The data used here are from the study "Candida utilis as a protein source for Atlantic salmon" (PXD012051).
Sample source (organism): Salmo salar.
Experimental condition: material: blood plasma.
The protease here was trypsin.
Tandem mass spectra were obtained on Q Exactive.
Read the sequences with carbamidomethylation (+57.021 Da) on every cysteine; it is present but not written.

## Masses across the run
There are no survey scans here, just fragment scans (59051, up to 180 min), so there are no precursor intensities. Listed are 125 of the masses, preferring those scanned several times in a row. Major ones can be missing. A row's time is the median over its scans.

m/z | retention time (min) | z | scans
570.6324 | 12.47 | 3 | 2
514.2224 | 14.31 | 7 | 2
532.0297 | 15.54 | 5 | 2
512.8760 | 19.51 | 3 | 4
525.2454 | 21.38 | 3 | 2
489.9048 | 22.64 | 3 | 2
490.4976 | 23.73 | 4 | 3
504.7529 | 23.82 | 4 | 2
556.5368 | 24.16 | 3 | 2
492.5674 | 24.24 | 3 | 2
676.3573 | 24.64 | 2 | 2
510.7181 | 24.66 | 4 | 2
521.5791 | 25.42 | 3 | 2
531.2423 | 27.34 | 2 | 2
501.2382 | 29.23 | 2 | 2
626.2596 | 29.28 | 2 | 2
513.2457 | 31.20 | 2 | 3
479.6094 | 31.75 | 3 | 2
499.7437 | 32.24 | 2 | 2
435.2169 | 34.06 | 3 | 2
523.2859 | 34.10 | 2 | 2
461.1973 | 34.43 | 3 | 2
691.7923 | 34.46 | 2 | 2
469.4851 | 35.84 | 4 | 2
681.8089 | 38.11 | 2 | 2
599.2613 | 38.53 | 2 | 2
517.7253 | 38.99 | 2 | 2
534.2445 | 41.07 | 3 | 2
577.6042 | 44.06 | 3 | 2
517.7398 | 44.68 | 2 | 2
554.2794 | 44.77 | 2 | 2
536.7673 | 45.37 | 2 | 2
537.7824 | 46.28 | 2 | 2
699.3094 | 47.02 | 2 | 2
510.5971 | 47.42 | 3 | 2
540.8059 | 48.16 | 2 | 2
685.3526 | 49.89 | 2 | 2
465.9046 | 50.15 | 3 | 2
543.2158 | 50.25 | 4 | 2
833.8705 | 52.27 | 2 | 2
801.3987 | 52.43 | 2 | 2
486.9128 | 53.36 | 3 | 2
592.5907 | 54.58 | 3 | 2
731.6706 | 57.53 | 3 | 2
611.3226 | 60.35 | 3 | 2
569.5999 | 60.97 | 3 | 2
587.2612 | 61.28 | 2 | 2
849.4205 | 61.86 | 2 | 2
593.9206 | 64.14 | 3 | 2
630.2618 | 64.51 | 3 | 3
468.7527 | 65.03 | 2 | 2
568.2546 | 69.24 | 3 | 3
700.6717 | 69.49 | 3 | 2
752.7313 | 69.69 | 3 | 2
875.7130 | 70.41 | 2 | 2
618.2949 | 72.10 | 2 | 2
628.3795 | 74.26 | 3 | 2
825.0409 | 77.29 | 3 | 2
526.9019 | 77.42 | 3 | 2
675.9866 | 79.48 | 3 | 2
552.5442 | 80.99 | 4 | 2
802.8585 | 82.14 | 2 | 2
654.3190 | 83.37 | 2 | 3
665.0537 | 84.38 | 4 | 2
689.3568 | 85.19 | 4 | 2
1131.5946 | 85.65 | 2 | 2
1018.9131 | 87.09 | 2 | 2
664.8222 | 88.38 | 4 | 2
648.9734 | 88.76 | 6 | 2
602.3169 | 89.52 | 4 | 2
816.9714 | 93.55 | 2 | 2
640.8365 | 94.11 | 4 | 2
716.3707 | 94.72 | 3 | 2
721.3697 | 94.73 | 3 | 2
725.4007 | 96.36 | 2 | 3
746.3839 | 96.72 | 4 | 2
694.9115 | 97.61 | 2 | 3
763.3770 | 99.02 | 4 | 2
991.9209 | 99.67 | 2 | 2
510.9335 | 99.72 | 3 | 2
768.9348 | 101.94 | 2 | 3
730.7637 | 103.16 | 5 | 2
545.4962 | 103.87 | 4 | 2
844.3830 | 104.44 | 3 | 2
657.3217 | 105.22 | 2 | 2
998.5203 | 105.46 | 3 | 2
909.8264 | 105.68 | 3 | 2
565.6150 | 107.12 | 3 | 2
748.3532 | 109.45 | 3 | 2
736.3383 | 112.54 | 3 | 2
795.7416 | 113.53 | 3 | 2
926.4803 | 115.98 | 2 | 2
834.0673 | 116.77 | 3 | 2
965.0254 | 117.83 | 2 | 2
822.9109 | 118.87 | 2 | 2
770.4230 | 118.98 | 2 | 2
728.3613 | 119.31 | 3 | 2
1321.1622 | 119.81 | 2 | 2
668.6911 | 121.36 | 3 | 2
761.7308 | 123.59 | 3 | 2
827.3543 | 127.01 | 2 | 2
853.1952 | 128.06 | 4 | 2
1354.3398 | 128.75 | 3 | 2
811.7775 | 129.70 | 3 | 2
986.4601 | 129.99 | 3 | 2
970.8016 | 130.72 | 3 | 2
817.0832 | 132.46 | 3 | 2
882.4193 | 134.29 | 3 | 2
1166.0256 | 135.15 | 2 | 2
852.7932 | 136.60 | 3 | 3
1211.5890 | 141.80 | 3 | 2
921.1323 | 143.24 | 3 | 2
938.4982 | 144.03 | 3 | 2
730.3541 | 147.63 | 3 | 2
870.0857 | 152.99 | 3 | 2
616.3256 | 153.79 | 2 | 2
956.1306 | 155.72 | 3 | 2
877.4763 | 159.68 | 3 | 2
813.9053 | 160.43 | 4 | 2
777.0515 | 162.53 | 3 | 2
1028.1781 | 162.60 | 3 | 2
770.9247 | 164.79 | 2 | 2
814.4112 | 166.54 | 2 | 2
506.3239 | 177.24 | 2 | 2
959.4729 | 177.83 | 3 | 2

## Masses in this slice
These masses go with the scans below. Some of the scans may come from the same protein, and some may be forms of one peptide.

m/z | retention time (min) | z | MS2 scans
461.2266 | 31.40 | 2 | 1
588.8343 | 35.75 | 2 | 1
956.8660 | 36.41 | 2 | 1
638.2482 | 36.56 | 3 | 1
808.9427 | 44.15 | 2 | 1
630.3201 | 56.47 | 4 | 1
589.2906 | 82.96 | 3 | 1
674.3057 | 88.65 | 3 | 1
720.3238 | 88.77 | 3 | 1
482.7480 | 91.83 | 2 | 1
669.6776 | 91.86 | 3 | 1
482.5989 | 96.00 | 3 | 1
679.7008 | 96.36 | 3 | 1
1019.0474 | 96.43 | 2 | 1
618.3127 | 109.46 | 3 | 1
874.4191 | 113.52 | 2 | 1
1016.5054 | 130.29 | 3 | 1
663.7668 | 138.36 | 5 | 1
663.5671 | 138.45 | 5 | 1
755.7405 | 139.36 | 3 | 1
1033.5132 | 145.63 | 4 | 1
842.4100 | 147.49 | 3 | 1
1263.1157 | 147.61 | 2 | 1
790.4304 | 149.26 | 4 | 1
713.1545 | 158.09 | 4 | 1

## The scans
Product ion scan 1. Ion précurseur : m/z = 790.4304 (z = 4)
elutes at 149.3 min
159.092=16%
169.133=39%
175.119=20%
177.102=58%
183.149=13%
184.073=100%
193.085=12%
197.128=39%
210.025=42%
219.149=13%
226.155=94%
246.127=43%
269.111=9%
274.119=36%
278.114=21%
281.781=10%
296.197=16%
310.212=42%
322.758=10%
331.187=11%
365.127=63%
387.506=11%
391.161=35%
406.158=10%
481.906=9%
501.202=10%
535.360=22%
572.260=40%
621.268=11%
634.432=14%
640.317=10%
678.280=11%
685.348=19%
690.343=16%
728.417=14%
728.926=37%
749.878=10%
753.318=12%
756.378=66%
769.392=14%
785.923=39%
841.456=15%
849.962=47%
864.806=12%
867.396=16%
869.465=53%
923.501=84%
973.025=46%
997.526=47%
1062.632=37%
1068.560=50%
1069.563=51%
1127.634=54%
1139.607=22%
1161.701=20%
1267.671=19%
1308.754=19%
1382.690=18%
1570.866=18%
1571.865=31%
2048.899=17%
Peak labels: 1062.632 [y9], 1161.701 [y10 +V], 1308.754 [y11 +F], 728.417 [y12++ +F], 1570.866 [y13 +D], 785.923 [y13++], 849.962 [y14++ +Q], 923.501 [y15++ +F], 973.025 [y16++ +V], 1127.634 [y19++ +PLV], 365.127 [b3 +GFC], 678.280 [b6 +IAE], 841.456 [y14-NH3++], 177.102 [a2], 310.212 [int PLV], 391.161 [int FQD], 535.360 [int PKPLV], 634.432 [int PKPLVV], 728.926 [y12++ 13C], 1571.865 [y13 13C]
Leading candidate: GFCIAEPKPLVVFQDFFVSLRLPYSVK as its M+2 isotope, probability 0.90
Protein: Complement C4-B (LOC106581002, A0A1S3NRS7)

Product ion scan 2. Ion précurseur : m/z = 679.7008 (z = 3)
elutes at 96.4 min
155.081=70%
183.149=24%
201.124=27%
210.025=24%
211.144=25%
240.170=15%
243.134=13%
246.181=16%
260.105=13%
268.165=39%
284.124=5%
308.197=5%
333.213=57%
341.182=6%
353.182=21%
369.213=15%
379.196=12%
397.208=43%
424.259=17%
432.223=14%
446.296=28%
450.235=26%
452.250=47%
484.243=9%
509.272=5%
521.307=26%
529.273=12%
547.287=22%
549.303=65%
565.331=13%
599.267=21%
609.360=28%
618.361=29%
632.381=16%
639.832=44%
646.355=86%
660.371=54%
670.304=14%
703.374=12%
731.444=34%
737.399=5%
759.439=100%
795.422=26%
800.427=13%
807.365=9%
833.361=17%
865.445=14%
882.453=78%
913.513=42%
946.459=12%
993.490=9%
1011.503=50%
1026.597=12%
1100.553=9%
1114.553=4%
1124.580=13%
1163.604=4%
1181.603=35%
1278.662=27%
Peak labels: 246.181 [y2 +VK], 333.213 [y3 +S], 446.296 [y4 +I], 609.360 [y5 +Y], 795.422 [y7 +DA], 882.453 [y8 +S], 1011.503 [y9 +E], 1124.580 [y10 +L], 1181.603 [y11 +G], 1278.662 [y12 +P], 639.832 [y12++], 865.445 [y17++], 211.144 [b2 +IP], 308.197 [b3 +P], 660.371 [b7], 759.439 [b8 +V], 913.513 [b10 +PG], 1026.597 [b11 +L], 993.490 [y9-H2O], 1163.604 [y11-H2O], 183.149 [a2], 632.381 [a7], 731.444 [a8], 155.081 [int PG], 201.124 [int IS], 243.134 [int LE], 268.165 [int AVP], 353.182 [int PPSA], 379.196 [int PPPS], 397.208 [int PGLE], 450.235 [int PPPSA], 452.250 [int PPSAV], 484.243 [int PGLES], 509.272 [int PSAVPG], 547.287 [int PPPPSA], 549.303 [int PPPSAV], 599.267 [int PGLESD]
Leading candidate: IPPPPSAVPGLESDAYISVK, probability 0.99
Protein: Complement C4-B (LOC106581002, A0A1S3NRS7)

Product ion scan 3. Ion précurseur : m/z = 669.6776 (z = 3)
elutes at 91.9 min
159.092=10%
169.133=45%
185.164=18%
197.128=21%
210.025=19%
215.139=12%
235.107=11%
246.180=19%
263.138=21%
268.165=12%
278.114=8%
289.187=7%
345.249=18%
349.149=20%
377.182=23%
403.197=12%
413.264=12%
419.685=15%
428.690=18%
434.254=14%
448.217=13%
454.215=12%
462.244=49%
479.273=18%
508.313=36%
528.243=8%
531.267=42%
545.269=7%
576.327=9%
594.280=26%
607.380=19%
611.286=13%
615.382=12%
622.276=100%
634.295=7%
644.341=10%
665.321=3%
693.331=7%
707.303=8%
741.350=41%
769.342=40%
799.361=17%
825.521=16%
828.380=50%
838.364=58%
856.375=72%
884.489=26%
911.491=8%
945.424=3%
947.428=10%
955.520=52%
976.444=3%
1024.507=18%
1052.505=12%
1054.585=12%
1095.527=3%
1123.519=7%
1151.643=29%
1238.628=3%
Peak labels: 246.180 [y2 +VK], 345.249 [y3 +V], 508.313 [y4 +Y], 607.380 [y5 +V], 884.489 [y7 +NY], 955.520 [y8 +A], 1054.585 [y9 +V], 1151.643 [y10 +P], 576.327 [y10++], 462.244 [b4], 622.276 [b5 +C], 769.342 [b6 +F], 856.375 [b7 +S], 428.690 [b7++], 1052.505 [b9 +PV], 838.364 [b7-H2O], 419.685 [b7-H2O++], 741.350 [b13-H2O++], 434.254 [a4], 594.280 [a5], 828.380 [a7], 1024.507 [a9], 169.133 [int PV-CO], 197.128 [int PV], 235.107 [int SF], 263.138 [int YV], 268.165 [int PVA], 278.114 [int NY], 349.149 [int ANY], 377.182 [int NYV], 448.217 [int VANY], 545.269 [int PVANY], 644.341 [int PVANYV]
Leading candidate: RSFACFSPVANYVYVVK, probability 0.99
Protein: Complement C4-B (LOC106581002, A0A1S3NRS7)

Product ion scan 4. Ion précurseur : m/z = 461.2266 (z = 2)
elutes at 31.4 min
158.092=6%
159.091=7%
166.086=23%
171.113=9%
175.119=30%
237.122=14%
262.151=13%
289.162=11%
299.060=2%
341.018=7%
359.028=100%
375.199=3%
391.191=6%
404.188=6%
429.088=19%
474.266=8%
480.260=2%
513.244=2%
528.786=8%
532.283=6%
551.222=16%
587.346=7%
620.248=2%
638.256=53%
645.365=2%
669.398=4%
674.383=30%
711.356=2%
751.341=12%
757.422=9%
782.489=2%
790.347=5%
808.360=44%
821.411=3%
Peak labels: 175.119 [y1 +R], 262.151 [y2 +S], 391.191 [y3 +E], 551.222 [y4 +C], 638.256 [y5 +S], 751.341 [y6 +L], 808.360 [y7 +G], 171.113 [b2 +LG], 158.092 [y1-NH3], 620.248 [y5-H2O], 790.347 [y7-H2O], 513.244 [b5-H2O]
Leading candidate: LGLSCESR, probability 0.99
Protein: Complement C4-B (LOC106581002, A0A1S3NRS7)
Probably mixed in: VM[+15.9949]SLVAER, 2+, precursor 460.75. Ions: 375.199 [y3], 474.266 [y4], 587.346 [y5], 674.383 [y6]

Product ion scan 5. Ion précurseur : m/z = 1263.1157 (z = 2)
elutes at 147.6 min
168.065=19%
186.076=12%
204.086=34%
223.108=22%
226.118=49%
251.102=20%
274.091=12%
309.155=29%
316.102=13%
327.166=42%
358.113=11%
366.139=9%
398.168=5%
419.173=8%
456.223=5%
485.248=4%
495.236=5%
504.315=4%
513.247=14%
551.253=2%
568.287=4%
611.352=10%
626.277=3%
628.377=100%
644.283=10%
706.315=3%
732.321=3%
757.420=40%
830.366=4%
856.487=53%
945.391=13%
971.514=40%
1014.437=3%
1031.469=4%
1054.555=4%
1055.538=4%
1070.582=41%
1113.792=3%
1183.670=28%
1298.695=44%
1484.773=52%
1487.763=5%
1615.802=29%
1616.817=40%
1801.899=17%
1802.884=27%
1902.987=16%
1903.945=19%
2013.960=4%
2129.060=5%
Peak labels: 628.377 [y6], 757.420 [y7 +E], 856.487 [y8 +V], 971.514 [y9 +D], 1070.582 [y10 +V], 1183.670 [y11 +I], 1298.695 [y12 +D], 1484.773 [y13 +W], 1615.802 [y14 +M], 1801.899 [y15 +W], 251.102 [b2 +SY], 398.168 [b3 +F], 611.352 [y6-NH3], 2013.960 [y17-NH3], 706.315 [b6-H2O], 223.108 [a2], 226.118 [int PQ], 309.155 [int PQT-H2O], 327.166 [int PQT], 419.173 [int TWM], 513.247 [int PQTW], 644.283 [int PQTWM], 830.366 [int PQTWMW], 1616.817 [y14 13C]
Leading candidate: SYFPQTWMWDIVDVEPSGLVR, probability 0.99
Protein: Complement C4-B (LOC106581002, A0A1S3NRS7)

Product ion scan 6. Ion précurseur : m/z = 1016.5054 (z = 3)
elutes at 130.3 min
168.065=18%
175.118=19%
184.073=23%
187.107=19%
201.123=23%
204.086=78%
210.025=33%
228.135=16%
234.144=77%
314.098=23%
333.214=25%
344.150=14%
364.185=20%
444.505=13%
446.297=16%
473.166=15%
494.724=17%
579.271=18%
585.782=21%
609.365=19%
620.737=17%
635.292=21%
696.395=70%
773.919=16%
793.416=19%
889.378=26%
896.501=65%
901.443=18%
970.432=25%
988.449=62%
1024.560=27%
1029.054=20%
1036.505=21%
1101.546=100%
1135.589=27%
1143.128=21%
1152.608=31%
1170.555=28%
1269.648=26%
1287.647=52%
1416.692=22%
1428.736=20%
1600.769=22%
Peak labels: 234.144 [y2 +SK], 333.214 [y3 +V], 446.297 [y4 +L], 609.365 [y5 +Y], 696.395 [y6 +S], 896.501 [y8 +SI], 1024.560 [y9 +Q], 1152.608 [y10 +Q], 889.378 [b7], 988.449 [b8 +V], 494.724 [b8++], 1101.546 [b9 +I], 1287.647 [b11 +SV], 1416.692 [b12 +E], 1135.589 [y10-NH3], 970.432 [b8-H2O], 1170.555 [b10-H2O], 585.782 [b10-H2O++], 1269.648 [b11-H2O], 187.107 [int SV], 201.123 [int LS], 364.185 [int SYI]
Leading candidate: ELSQCRDVISVEDSYIQQSISYLVSK as its M+1 isotope, probability 0.99
Protein: Complement C4-B (LOC106581002, A0A1S3NRS7)

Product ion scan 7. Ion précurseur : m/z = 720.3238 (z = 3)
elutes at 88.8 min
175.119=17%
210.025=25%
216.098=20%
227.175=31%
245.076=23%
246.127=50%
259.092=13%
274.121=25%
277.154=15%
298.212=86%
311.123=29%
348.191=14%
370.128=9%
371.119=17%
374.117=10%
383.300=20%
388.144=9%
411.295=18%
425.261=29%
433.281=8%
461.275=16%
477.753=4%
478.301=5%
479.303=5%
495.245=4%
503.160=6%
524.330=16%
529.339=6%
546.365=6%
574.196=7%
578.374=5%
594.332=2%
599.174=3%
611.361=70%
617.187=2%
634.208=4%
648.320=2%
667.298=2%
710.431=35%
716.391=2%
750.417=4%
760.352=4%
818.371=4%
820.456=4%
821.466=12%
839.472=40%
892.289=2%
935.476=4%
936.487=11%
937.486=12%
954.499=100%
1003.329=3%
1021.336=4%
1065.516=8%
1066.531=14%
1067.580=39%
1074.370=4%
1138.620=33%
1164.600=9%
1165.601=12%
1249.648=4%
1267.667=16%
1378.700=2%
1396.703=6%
Peak labels: 175.119 [y1 +R], 425.261 [y3 +HL], 524.330 [y4 +V], 611.361 [y5 +S], 710.431 [y6 +V], 839.472 [y7 +E], 954.499 [y8 +D], 477.753 [y8++], 1067.580 [y9 +I], 1138.620 [y10 +A], 1267.667 [y11 +E], 1396.703 [y12 +E], 216.098 [b2 +TN], 388.144 [b4 +GD], 634.208 [b6 +MD], 1021.336 [b9 +EEE], 594.332 [y5-NH3], 821.466 [y7-H2O], 936.487 [y8-H2O], 1249.648 [y11-H2O], 1378.700 [y12-H2O], 371.119 [b4-NH3], 617.187 [b6-NH3], 1003.329 [b9-H2O], 1074.370 [b10-H2O], 245.076 [int DE], 259.092 [int EE], 374.117 [int DEE], 503.160 [int DEEE], 937.486 [y8-H2O 13C]
Leading candidate: TNGDMDEEEAIDEVSVHLR, probability 0.99
Protein: Complement C4-B (LOC106581002, A0A1S3NRS7)

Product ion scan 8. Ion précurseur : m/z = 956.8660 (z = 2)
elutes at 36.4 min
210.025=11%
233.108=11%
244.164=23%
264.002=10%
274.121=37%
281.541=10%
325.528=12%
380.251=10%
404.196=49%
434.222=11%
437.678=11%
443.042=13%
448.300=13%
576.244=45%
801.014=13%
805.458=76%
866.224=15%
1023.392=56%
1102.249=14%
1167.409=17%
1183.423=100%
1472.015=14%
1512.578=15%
Peak labels: 244.164 [y2 +PK], 404.196 [y3 +C], 576.244 [y5 +GD], 1023.392 [y9], 1183.423 [y10 +C], 274.121 [b2 +IC]
Leading candidate: ICQDNVCSCAEGDCPK, probability 0.90
Protein: Complement C4-B (LOC106581002, A0A1S3NRS7)

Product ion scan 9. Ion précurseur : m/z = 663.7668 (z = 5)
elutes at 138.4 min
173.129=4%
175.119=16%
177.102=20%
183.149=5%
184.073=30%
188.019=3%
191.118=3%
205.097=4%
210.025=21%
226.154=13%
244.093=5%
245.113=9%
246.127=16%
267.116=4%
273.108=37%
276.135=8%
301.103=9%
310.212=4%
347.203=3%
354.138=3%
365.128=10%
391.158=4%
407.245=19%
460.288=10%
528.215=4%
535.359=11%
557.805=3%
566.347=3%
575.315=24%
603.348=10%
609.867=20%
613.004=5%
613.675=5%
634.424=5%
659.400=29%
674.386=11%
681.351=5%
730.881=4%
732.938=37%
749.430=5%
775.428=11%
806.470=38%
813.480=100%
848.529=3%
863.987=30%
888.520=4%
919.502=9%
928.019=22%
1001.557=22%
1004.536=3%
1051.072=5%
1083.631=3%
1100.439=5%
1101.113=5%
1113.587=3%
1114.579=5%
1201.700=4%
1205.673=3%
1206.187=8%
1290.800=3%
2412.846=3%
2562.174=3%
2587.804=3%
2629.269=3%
Peak labels: 175.119 [y1 +R], 749.430 [y6], 566.347 [y9++ +LRL], 609.867 [y10++ +S], 659.400 [y11++ +V], 732.938 [y12++ +F], 806.470 [y13++ +F], 863.987 [y14++ +D], 928.019 [y15++ +Q], 1001.557 [y16++ +F], 1051.072 [y17++ +V], 1205.673 [y20++ +PLV], 205.097 [b2 +GF], 365.128 [b3 +C], 1113.587 [b10], 1201.700 [y10-NH3], 919.502 [y15-NH3++], 177.102 [a2], 310.212 [int PLV], 391.158 [int FQD], 535.359 [int PKPLV], 575.315 [int PYSVK], 634.424 [int PKPLVV]
Leading candidate: GFCIAEPKPLVVFQDFFVSLRLPYSVKR as its M+2 isotope, probability 0.99
Protein: Complement C4-B (LOC106581002, A0A1S3NRS7)

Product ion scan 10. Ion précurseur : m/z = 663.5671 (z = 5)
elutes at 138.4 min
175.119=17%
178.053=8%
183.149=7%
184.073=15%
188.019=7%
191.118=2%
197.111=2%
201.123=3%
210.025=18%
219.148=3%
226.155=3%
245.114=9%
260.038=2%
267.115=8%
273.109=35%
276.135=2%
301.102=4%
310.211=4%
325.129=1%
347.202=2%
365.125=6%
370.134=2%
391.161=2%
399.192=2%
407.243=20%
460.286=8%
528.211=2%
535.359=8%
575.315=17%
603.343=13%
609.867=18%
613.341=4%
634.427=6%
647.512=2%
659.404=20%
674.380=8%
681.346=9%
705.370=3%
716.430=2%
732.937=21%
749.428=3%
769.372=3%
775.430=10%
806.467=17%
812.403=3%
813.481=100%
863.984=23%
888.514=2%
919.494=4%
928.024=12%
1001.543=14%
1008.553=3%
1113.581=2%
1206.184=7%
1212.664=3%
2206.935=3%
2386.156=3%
Peak labels: 175.119 [y1 +R], 749.428 [y6], 609.867 [y10++], 659.404 [y11++ +V], 732.937 [y12++ +F], 806.467 [y13++ +F], 863.984 [y14++ +D], 928.024 [y15++ +Q], 1001.543 [y16++ +F], 365.125 [b3 +GFC], 1113.581 [b10], 1212.664 [b11 +V], 919.494 [y15-NH3++], 310.211 [int PLV], 391.161 [int FQD], 535.359 [int PKPLV], 575.315 [int PYSVK], 634.427 [int PKPLVV]
Leading candidate: GFCIAEPKPLVVFQDFFVSLRLPYSVKR as its M+1 isotope, probability 0.90
Protein: Complement C4-B (LOC106581002, A0A1S3NRS7)

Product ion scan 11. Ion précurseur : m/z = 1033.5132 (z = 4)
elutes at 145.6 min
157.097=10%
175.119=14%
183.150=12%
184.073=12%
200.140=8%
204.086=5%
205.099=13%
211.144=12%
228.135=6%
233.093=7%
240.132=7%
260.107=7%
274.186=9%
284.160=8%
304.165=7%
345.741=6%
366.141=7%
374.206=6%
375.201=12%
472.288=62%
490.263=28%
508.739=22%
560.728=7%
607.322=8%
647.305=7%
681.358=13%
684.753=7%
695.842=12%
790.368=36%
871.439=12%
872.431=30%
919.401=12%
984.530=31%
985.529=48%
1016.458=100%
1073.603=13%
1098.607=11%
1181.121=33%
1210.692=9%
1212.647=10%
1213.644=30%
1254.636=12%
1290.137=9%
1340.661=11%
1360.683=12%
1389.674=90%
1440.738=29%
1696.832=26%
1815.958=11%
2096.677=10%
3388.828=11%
Peak labels: 175.119 [y1 +R], 274.186 [y2 +V], 490.263 [y4 +SE], 790.368 [y7 +GQD], 919.401 [y8 +E], 1016.458 [y9 +P], 508.739 [y9++], 1389.674 [y12 +PLY], 1696.832 [y15 +HAV], 1181.121 [y21++], 1254.636 [y22++ +F], 1290.137 [y23++ +A], 1340.661 [y24++ +T], 1440.738 [y26++ +SL], 233.093 [b2 +TM], 205.099 [a2], 157.097 [int GV], 183.150 [int PL-CO], 211.144 [int PL], 260.107 [int MQ], 374.206 [int PLY]
Leading candidate: TMQGGVGGFEGEVSLTAFVLIAMHHAVPLYPEGQDSEVR as its M+2 isotope, probability 0.90
Protein: Complement C4-B (LOC106581002, A0A1S3NRS7)

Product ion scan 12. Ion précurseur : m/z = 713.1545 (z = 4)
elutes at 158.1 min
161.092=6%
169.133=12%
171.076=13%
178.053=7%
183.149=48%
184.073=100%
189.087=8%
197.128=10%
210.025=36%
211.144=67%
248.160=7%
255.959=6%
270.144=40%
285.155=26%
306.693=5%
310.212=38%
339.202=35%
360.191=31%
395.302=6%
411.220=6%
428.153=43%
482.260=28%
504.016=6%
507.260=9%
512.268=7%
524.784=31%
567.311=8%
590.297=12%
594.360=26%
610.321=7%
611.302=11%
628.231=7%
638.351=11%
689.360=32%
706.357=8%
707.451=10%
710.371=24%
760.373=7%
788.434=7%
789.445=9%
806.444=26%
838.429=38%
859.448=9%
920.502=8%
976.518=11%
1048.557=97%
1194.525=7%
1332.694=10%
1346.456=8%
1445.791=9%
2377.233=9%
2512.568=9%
Peak labels: 248.160 [y2 +TK], 411.220 [y3 +Y], 482.260 [y4 +A], 611.302 [y5 +E], 710.371 [y6 +V], 838.429 [y7 +Q], 1048.557 [y9 +PI], 524.784 [y9++], 638.351 [y11++ +NI], 1332.694 [y12 +G], 1445.791 [y13 +I], 189.087 [b2 +ST], 171.076 [b2-H2O], 270.144 [b3-H2O], 976.518 [b9-H2O], 161.092 [a2], 285.155 [int IGN], 310.212 [int VPL], 339.202 [int PIQ], 360.191 [int PVY], 507.260 [int PVYF], 567.311 [int PIQVE], 594.360 [int PLVIGN]
Leading candidate: STVPVYFTVVPLVIGNIPIQVEAYTK as its M+2 isotope, probability 0.90
Protein: Complement C4-B (LOC106581002, A0A1S3NRS7)

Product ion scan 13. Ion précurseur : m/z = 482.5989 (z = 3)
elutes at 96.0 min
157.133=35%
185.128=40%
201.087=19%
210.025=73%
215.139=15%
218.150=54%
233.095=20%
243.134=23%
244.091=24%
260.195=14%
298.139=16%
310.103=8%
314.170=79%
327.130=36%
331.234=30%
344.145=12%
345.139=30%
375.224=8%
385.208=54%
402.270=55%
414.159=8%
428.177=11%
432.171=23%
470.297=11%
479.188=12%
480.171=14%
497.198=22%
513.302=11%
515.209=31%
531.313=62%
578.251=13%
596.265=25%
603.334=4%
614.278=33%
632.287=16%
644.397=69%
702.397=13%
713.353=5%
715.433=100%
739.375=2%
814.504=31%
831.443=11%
Peak labels: 218.150 [y2 +AK], 331.234 [y3 +L], 402.270 [y4 +A], 531.313 [y5 +E], 644.397 [y6 +L], 715.433 [y7 +A], 814.504 [y8 +V], 432.171 [b4], 632.287 [b6 +TV], 513.302 [y5-H2O], 414.159 [b4-H2O], 515.209 [b5-H2O], 614.278 [b6-H2O], 157.133 [int AL-CO], 185.128 [int AL], 201.087 [int EA], 215.139 [int LE-CO], 243.134 [int LE], 244.091 [int QD], 314.170 [int ALE], 327.130 [int TQD-H2O], 345.139 [int TQD], 385.208 [int ALEA]
Leading candidate: STQDTVVALEALAK, probability 0.99
Protein: Complement C4-B (LOC106581002, A0A1S3NRS7)

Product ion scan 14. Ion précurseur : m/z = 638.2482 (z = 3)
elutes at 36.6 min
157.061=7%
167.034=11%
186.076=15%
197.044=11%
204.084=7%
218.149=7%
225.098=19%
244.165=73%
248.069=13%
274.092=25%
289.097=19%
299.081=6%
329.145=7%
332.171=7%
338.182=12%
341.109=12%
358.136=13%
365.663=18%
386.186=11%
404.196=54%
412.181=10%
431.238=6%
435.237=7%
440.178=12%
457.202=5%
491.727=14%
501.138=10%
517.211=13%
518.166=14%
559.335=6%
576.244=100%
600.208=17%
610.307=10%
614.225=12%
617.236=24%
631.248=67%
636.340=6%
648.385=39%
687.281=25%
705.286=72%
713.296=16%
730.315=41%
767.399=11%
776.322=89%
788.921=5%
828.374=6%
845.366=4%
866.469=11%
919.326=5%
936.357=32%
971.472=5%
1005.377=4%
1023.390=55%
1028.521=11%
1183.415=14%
Same neutral mass as scan 8, in a different charge state and at about the same time. Recurring here: that scan's y2, y3, y5, y9 and y10.
Peak labels: 244.165 [y2 +PK], 404.196 [y3 +C], 576.244 [y5 +GD], 705.286 [y6 +E], 776.322 [y7 +A], 936.357 [y8 +C], 1023.390 [y9 +S], 1183.415 [y10 +C], 517.211 [b4], 631.248 [b5 +N], 730.315 [b6 +V], 386.186 [y3-H2O], 687.281 [y6-H2O], 919.326 [y8-NH3], 1005.377 [y9-H2O], 614.225 [b5-NH3], 713.296 [b6-NH3], 248.069 [int CS], 289.097 [int CQ], 329.145 [int DNV], 358.136 [int QDN], 457.202 [int QDNV], 518.166 [int CQDN]
Leading candidate: ICQDNVCSCAEGDCPK, probability 0.99
Protein: Complement C4-B (LOC106581002, A0A1S3NRS7)

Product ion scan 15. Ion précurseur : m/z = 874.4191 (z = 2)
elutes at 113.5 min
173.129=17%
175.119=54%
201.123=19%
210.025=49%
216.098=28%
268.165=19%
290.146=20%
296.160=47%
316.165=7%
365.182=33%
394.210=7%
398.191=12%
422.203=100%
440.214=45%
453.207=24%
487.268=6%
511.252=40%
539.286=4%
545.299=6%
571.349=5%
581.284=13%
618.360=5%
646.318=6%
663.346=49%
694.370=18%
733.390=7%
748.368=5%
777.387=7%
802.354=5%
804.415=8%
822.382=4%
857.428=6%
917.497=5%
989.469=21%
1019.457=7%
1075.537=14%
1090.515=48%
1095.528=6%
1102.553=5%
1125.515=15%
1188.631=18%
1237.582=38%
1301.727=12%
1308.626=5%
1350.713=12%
Peak labels: 175.119 [y1 +R], 290.146 [y2 +D], 453.207 [y3 +Y], 663.346 [y5 +PL], 777.387 [y6 +N], 989.469 [y8 +DP], 1090.515 [y9 +T], 1237.582 [y10 +F], 1308.626 [y11 +A], 296.160 [b3 +[-17.0265]-QLA], 440.214 [b5 +SG], 511.252 [b6 +A], 646.318 [y5-NH3], 365.182 [b4-H2O], 422.203 [b5-H2O], 268.165 [a3], 216.098 [int ASG]
Leading candidate: [-17.0265]-QLASGAFTDPNPLYDR, probability 0.99
Protein: Complement C4-B (LOC106581002, A0A1S3NRS7)

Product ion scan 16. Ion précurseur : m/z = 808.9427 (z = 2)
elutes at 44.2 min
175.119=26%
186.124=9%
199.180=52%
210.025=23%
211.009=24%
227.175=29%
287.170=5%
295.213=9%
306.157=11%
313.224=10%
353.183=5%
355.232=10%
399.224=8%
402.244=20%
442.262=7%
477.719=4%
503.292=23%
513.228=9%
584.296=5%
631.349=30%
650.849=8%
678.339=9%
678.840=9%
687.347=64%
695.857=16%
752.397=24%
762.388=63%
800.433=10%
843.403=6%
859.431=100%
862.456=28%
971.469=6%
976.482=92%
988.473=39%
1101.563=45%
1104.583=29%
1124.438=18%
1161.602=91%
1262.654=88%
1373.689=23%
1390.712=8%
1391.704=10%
Peak labels: 175.119 [y1 +R], 402.244 [y4 +GAV], 503.292 [y5 +T], 631.349 [y6 +Q], 762.388 [y7 +M], 976.482 [y9 +DV], 1104.583 [y10 +K], 1161.602 [y11 +G], 1262.654 [y12 +T], 1390.712 [y13 +Q], 695.857 [y13++], 752.397 [y14++ +L], 227.175 [b2 +IL], 355.232 [b3 +Q], 1373.689 [y13-NH3], 687.347 [y13-NH3++], 199.180 [a2], 800.433 [precursor-NH3++], 186.124 [int GK], 287.170 [int TGK], 1391.704 [y13 13C]
Leading candidate: ILQTGKDVMQTGAVR, probability 0.99
Protein: Complement C4-B (LOC106581002, A0A1S3NRS7)

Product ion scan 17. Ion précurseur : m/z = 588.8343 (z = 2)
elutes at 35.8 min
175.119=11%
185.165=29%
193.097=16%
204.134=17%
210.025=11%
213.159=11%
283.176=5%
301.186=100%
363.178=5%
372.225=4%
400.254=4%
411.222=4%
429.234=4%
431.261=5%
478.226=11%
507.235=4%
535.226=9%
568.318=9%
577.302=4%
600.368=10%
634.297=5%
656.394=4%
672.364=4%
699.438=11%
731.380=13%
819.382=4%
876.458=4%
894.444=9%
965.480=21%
Peak labels: 204.134 [y2 +GK], 301.186 [y3 +P], 400.254 [y4 +V], 600.368 [y6 +VT], 699.438 [y7 +V], 478.226 [b4], 577.302 [b5 +V], 283.176 [y3-H2O], 193.097 [a2], 429.234 [int EVVT]
Leading candidate: GYKEVVTVPGK, probability 0.99
Protein: Complement C4-B (LOC106581002, A0A1S3NRS7)
Probably mixed in: IVAYYHVGQK, 2+, precursor 589.32. Ions: 213.159 [b2], 431.261 [y4], 568.318 [y5], 731.380 [y6], 894.444 [y7], 965.480 [y8]

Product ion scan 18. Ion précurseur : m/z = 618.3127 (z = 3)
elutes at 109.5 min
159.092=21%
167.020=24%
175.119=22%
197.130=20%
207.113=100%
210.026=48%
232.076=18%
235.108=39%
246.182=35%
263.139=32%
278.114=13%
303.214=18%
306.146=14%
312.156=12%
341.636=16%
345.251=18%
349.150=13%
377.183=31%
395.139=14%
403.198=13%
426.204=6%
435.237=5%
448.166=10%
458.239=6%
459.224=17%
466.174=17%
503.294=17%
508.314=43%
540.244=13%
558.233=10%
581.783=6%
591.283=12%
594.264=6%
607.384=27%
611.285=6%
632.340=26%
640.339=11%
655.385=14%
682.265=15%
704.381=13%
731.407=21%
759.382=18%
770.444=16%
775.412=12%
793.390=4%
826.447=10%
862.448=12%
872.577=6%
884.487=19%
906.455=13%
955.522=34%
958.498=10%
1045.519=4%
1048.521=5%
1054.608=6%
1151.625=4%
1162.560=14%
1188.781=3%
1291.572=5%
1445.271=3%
Peak labels: 246.182 [y2 +VK], 345.251 [y3 +V], 508.314 [y4 +Y], 607.384 [y5 +V], 770.444 [y6 +Y], 884.487 [y7 +N], 955.522 [y8 +A], 1054.608 [y9 +V], 235.108 [b2 +SF], 306.146 [b3 +A], 466.174 [b4 +C], 448.166 [b4-H2O], 682.265 [b6-H2O], 207.113 [a2], 349.150 [int ANY], 377.183 [int NYV], 395.139 [int CFS], 426.204 [int YVY], 540.244 [int NYVY]
Leading candidate: SFACFSPVANYVYVVK as its M+2 isotope, probability 0.99
Protein: Complement C4-B (LOC106581002, A0A1S3NRS7)

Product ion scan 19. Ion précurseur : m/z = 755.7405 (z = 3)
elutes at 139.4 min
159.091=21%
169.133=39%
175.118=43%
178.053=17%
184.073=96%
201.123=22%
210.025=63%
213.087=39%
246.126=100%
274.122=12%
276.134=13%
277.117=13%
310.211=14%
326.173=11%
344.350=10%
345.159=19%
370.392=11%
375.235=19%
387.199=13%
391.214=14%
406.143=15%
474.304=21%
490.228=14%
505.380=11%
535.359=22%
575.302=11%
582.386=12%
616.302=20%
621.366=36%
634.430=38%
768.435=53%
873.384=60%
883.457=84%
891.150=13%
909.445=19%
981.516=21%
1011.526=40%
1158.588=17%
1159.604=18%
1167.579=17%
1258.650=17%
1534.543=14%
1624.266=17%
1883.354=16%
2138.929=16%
Peak labels: 175.118 [y1 +R], 375.235 [y3 +SL], 474.304 [y4 +V], 621.366 [y5 +F], 768.435 [y6 +F], 883.457 [y7 +D], 1011.526 [y8 +Q], 1158.588 [y9 +F], 274.122 [b2 +CI], 345.159 [b3 +A], 246.126 [a2], 310.211 [int PLV], 490.228 [int VFQD], 535.359 [int PKPLV], 634.430 [int PKPLVV]
Leading candidate: CIAEPKPLVVFQDFFVSLR, probability 0.99
Protein: Complement C4-B (LOC106581002, A0A1S3NRS7)

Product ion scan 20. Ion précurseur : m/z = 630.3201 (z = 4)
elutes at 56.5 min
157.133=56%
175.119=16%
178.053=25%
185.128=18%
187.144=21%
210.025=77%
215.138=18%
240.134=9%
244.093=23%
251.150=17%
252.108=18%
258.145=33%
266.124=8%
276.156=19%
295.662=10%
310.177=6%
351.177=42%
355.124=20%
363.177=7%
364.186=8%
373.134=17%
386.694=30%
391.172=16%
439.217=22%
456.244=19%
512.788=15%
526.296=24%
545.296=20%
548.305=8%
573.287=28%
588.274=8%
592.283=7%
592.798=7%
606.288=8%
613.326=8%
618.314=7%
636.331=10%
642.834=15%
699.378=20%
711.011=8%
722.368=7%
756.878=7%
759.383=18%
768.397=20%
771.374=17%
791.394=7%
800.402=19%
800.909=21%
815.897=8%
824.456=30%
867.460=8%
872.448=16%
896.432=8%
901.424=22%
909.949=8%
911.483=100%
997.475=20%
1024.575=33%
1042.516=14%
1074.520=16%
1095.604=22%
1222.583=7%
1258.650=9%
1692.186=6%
Peak labels: 276.156 [y2 +EK], 526.296 [y4 +HL], 901.424 [y7 +YPD], 642.834 [y10++ +INR], 699.378 [y11++ +I], 800.402 [y13++ +SD], 185.128 [b2 +AL], 573.287 [b5 +NHH], 351.177 [b6++ +Q], 386.694 [b7++ +A], 791.394 [b20+++], 258.145 [y2-H2O], 722.368 [b13-H2O++], 800.909 [b14-NH3++], 157.133 [a2], 545.296 [a5], 456.244 [int DIIN]
Leading candidate: ALNHHQAFSDIINRYPDHLEK, probability 0.99
Protein: Complement C4-B (LOC106581002, A0A1S3NRS7)

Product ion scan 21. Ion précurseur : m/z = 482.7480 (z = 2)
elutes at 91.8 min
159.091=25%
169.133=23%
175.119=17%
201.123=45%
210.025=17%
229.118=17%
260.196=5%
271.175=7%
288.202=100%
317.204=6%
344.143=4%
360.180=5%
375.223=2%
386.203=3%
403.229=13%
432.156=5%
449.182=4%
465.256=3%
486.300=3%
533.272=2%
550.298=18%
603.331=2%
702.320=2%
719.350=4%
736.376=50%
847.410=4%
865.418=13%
Peak labels: 175.119 [y1 +R], 288.202 [y2 +L], 403.229 [y3 +D], 550.298 [y4 +F], 736.376 [y5 +W], 865.418 [y6 +E], 229.118 [b2 +VE], 271.175 [y2-NH3], 386.203 [y3-NH3], 533.272 [y4-NH3], 719.350 [y5-NH3], 360.180 [y5-NH3++], 847.410 [y6-H2O], 201.123 [a2], 449.182 [int WFD], 159.091 [imm(W)]
Leading candidate: VEWFDLR, probability 0.99
Protein: Complement C4-B (LOC106581002, A0A1S3NRS7)

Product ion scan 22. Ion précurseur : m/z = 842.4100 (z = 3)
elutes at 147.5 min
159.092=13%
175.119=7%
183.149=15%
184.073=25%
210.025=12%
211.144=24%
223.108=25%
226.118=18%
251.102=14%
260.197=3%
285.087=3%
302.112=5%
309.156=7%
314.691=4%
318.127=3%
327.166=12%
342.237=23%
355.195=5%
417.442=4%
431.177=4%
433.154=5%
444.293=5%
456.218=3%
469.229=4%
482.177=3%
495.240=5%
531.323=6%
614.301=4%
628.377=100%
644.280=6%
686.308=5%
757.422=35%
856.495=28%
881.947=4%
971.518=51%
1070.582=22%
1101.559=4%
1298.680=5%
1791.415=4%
The same neutral mass as scan 5, at another charge and at about the same time. The peaks in common include scan 5's b2, y6, y7, y8, y9, y10 and y12.
Peak labels: 175.119 [y1 +R], 444.293 [y4 +GLV], 531.323 [y5 +S], 628.377 [y6 +P], 314.691 [y6++], 757.422 [y7 +E], 856.495 [y8 +V], 971.518 [y9 +D], 1070.582 [y10 +V], 1298.680 [y12 +DI], 251.102 [b2 +SY], 223.108 [a2], 226.118 [int PQ], 302.112 [int WD], 309.156 [int PQT-H2O], 318.127 [int WM], 327.166 [int PQT], 355.195 [int PSGL], 433.154 [int MWD], 159.092 [imm(W)]
Leading candidate: SYFPQTWMWDIVDVEPSGLVR, probability 0.99
Protein: Complement C4-B (LOC106581002, A0A1S3NRS7)

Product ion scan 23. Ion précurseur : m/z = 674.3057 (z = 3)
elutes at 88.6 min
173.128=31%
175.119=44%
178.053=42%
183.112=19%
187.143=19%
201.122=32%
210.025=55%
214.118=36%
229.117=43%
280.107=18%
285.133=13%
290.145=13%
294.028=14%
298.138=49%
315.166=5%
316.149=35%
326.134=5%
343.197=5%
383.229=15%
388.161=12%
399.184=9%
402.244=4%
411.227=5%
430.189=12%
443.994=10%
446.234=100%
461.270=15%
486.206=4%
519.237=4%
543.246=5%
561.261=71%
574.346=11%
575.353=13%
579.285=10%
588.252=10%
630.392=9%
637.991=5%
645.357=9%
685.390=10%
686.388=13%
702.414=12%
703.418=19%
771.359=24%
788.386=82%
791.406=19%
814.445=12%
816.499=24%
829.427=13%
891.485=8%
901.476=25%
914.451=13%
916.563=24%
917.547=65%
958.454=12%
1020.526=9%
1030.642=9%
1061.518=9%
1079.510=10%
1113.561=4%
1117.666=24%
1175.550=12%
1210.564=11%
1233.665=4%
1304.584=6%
Peak labels: 175.119 [y1 +R], 290.145 [y2 +D], 446.234 [y4 +GV], 561.261 [y5 +D], 788.386 [y7 +NL], 901.476 [y8 +L], 1175.550 [y10 +NC], 1304.584 [y11 +E], 214.118 [b3 +GGV], 543.246 [y5-H2O], 771.359 [y7-NH3], 298.138 [int ESV-H2O], 316.149 [int ESV], 388.161 [int NCL]
Leading candidate: GGVMGESVENCLNLDGVDR, probability 0.99
Protein: Complement C4-B (LOC106581002, A0A1S3NRS7)

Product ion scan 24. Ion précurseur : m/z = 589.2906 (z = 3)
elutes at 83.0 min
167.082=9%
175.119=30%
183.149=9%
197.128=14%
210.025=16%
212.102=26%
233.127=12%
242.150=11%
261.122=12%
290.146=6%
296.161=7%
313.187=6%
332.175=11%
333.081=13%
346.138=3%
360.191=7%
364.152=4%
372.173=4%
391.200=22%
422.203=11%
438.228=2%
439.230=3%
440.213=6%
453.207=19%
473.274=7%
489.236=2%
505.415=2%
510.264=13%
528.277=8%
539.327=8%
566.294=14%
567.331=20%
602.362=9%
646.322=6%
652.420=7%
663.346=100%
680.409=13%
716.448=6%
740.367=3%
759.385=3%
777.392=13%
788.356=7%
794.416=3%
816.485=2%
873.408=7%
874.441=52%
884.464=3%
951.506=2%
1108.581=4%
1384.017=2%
Peak labels: 175.119 [y1 +R], 290.146 [y2 +D], 453.207 [y3 +Y], 566.294 [y4 +L], 663.346 [y5 +P], 332.175 [y5++], 777.392 [y6 +N], 874.441 [y7 +P], 242.150 [b2 +QL], 313.187 [b3 +A], 528.277 [b6 +SGA], 646.322 [y5-NH3], 759.385 [y6-H2O], 296.161 [b3-NH3], 439.230 [b5-H2O], 440.213 [b5-NH3], 510.264 [b6-H2O], 873.408 [b9-H2O], 212.102 [int PN], 346.138 [int FTD-H2O], 364.152 [int FTD], 489.236 [int PLYD]
Leading candidate: QLASGAFTDPNPLYDR as its M+1 isotope, probability 0.99
Protein: Complement C4-B (LOC106581002, A0A1S3NRS7)

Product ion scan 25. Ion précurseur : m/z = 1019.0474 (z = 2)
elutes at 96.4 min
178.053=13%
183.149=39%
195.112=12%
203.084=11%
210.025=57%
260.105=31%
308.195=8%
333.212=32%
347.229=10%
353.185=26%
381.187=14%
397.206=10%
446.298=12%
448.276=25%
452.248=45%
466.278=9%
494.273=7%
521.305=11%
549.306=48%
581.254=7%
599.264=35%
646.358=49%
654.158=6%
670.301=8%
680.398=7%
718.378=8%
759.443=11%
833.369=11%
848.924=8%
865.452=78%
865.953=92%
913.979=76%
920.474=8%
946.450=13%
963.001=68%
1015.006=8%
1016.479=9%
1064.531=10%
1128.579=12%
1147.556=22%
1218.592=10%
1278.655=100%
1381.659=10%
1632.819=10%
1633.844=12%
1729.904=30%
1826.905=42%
Same neutral mass as scan 2, at another charge and at about the same time. The peaks in common include that scan's b3, b8, y3, y4, y12 and y17++.
Peak labels: 333.212 [y3 +SVK], 446.298 [y4 +I], 680.398 [y6 +AY], 1278.655 [y12], 1729.904 [y17], 865.452 [y17++], 913.979 [y18++ +P], 308.195 [b3 +IPP], 759.443 [b8], 183.149 [a2], 397.206 [int PGLE], 452.248 [int PPSAV], 549.306 [int PPPSAV], 599.264 [int PGLESD], 865.953 [y17++ 13C]
Leading candidate: IPPPPSAVPGLESDAYISVK, probability 0.90
Protein: Complement C4-B (LOC106581002, A0A1S3NRS7)

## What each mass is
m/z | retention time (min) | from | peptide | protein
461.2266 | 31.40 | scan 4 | LGLSCESR | Complement C4-B (A0A1S3NRS7)
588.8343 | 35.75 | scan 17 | GYKEVVTVPGK | Complement C4-B (A0A1S3NRS7)
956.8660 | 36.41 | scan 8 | ICQDNVCSCAEGDCPK | Complement C4-B (A0A1S3NRS7)
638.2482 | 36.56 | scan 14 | ICQDNVCSCAEGDCPK | Complement C4-B (A0A1S3NRS7)
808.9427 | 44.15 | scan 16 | ILQTGKDVMQTGAVR | Complement C4-B (A0A1S3NRS7)
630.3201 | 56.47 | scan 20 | ALNHHQAFSDIINRYPDHLEK | Complement C4-B (A0A1S3NRS7)
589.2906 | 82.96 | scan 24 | QLASGAFTDPNPLYDR as its M+1 isotope | Complement C4-B (A0A1S3NRS7)
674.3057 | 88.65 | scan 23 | GGVMGESVENCLNLDGVDR | Complement C4-B (A0A1S3NRS7)
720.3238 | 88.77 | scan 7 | TNGDMDEEEAIDEVSVHLR | Complement C4-B (A0A1S3NRS7)
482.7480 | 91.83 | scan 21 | VEWFDLR | Complement C4-B (A0A1S3NRS7)
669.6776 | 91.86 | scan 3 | RSFACFSPVANYVYVVK | Complement C4-B (A0A1S3NRS7)
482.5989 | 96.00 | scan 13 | STQDTVVALEALAK | Complement C4-B (A0A1S3NRS7)
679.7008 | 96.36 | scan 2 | IPPPPSAVPGLESDAYISVK | Complement C4-B (A0A1S3NRS7)
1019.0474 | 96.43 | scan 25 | IPPPPSAVPGLESDAYISVK | Complement C4-B (A0A1S3NRS7)
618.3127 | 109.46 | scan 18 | SFACFSPVANYVYVVK as its M+2 isotope | Complement C4-B (A0A1S3NRS7)
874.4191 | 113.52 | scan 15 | [-17.0265]-QLASGAFTDPNPLYDR | Complement C4-B (A0A1S3NRS7)
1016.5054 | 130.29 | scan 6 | ELSQCRDVISVEDSYIQQSISYLVSK as its M+1 isotope | Complement C4-B (A0A1S3NRS7)
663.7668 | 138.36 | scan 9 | GFCIAEPKPLVVFQDFFVSLRLPYSVKR as its M+2 isotope | Complement C4-B (A0A1S3NRS7)
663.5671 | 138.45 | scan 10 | GFCIAEPKPLVVFQDFFVSLRLPYSVKR as its M+1 isotope | Complement C4-B (A0A1S3NRS7)
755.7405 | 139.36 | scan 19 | CIAEPKPLVVFQDFFVSLR | Complement C4-B (A0A1S3NRS7)
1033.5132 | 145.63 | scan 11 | TMQGGVGGFEGEVSLTAFVLIAMHHAVPLYPEGQDSEVR as its M+2 isotope | Complement C4-B (A0A1S3NRS7)
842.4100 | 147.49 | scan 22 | SYFPQTWMWDIVDVEPSGLVR | Complement C4-B (A0A1S3NRS7)
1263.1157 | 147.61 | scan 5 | SYFPQTWMWDIVDVEPSGLVR | Complement C4-B (A0A1S3NRS7)
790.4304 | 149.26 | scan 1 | GFCIAEPKPLVVFQDFFVSLRLPYSVK as its M+2 isotope | Complement C4-B (A0A1S3NRS7)
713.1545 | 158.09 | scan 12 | STVPVYFTVVPLVIGNIPIQVEAYTK as its M+2 isotope | Complement C4-B (A0A1S3NRS7)

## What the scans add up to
- Scans 1, 2, 3, 4, 5, 6, 7, 8, 9, 10, 11, 12, 13, 14, 15, 16, 17, 18, 19, 20, 21, 22, 23, 24 and 25: 20 peptides of Complement C4-B (LOC106581002, A0A1S3NRS7). These scans cover residues 670-690, 702-709, 750-789, 813-840, 878-914, 953-991, 1074-1154, 1279-1292, 1415-1421, 1553-1568, 1583-1599 and 1619-1633 of its 1716 residues.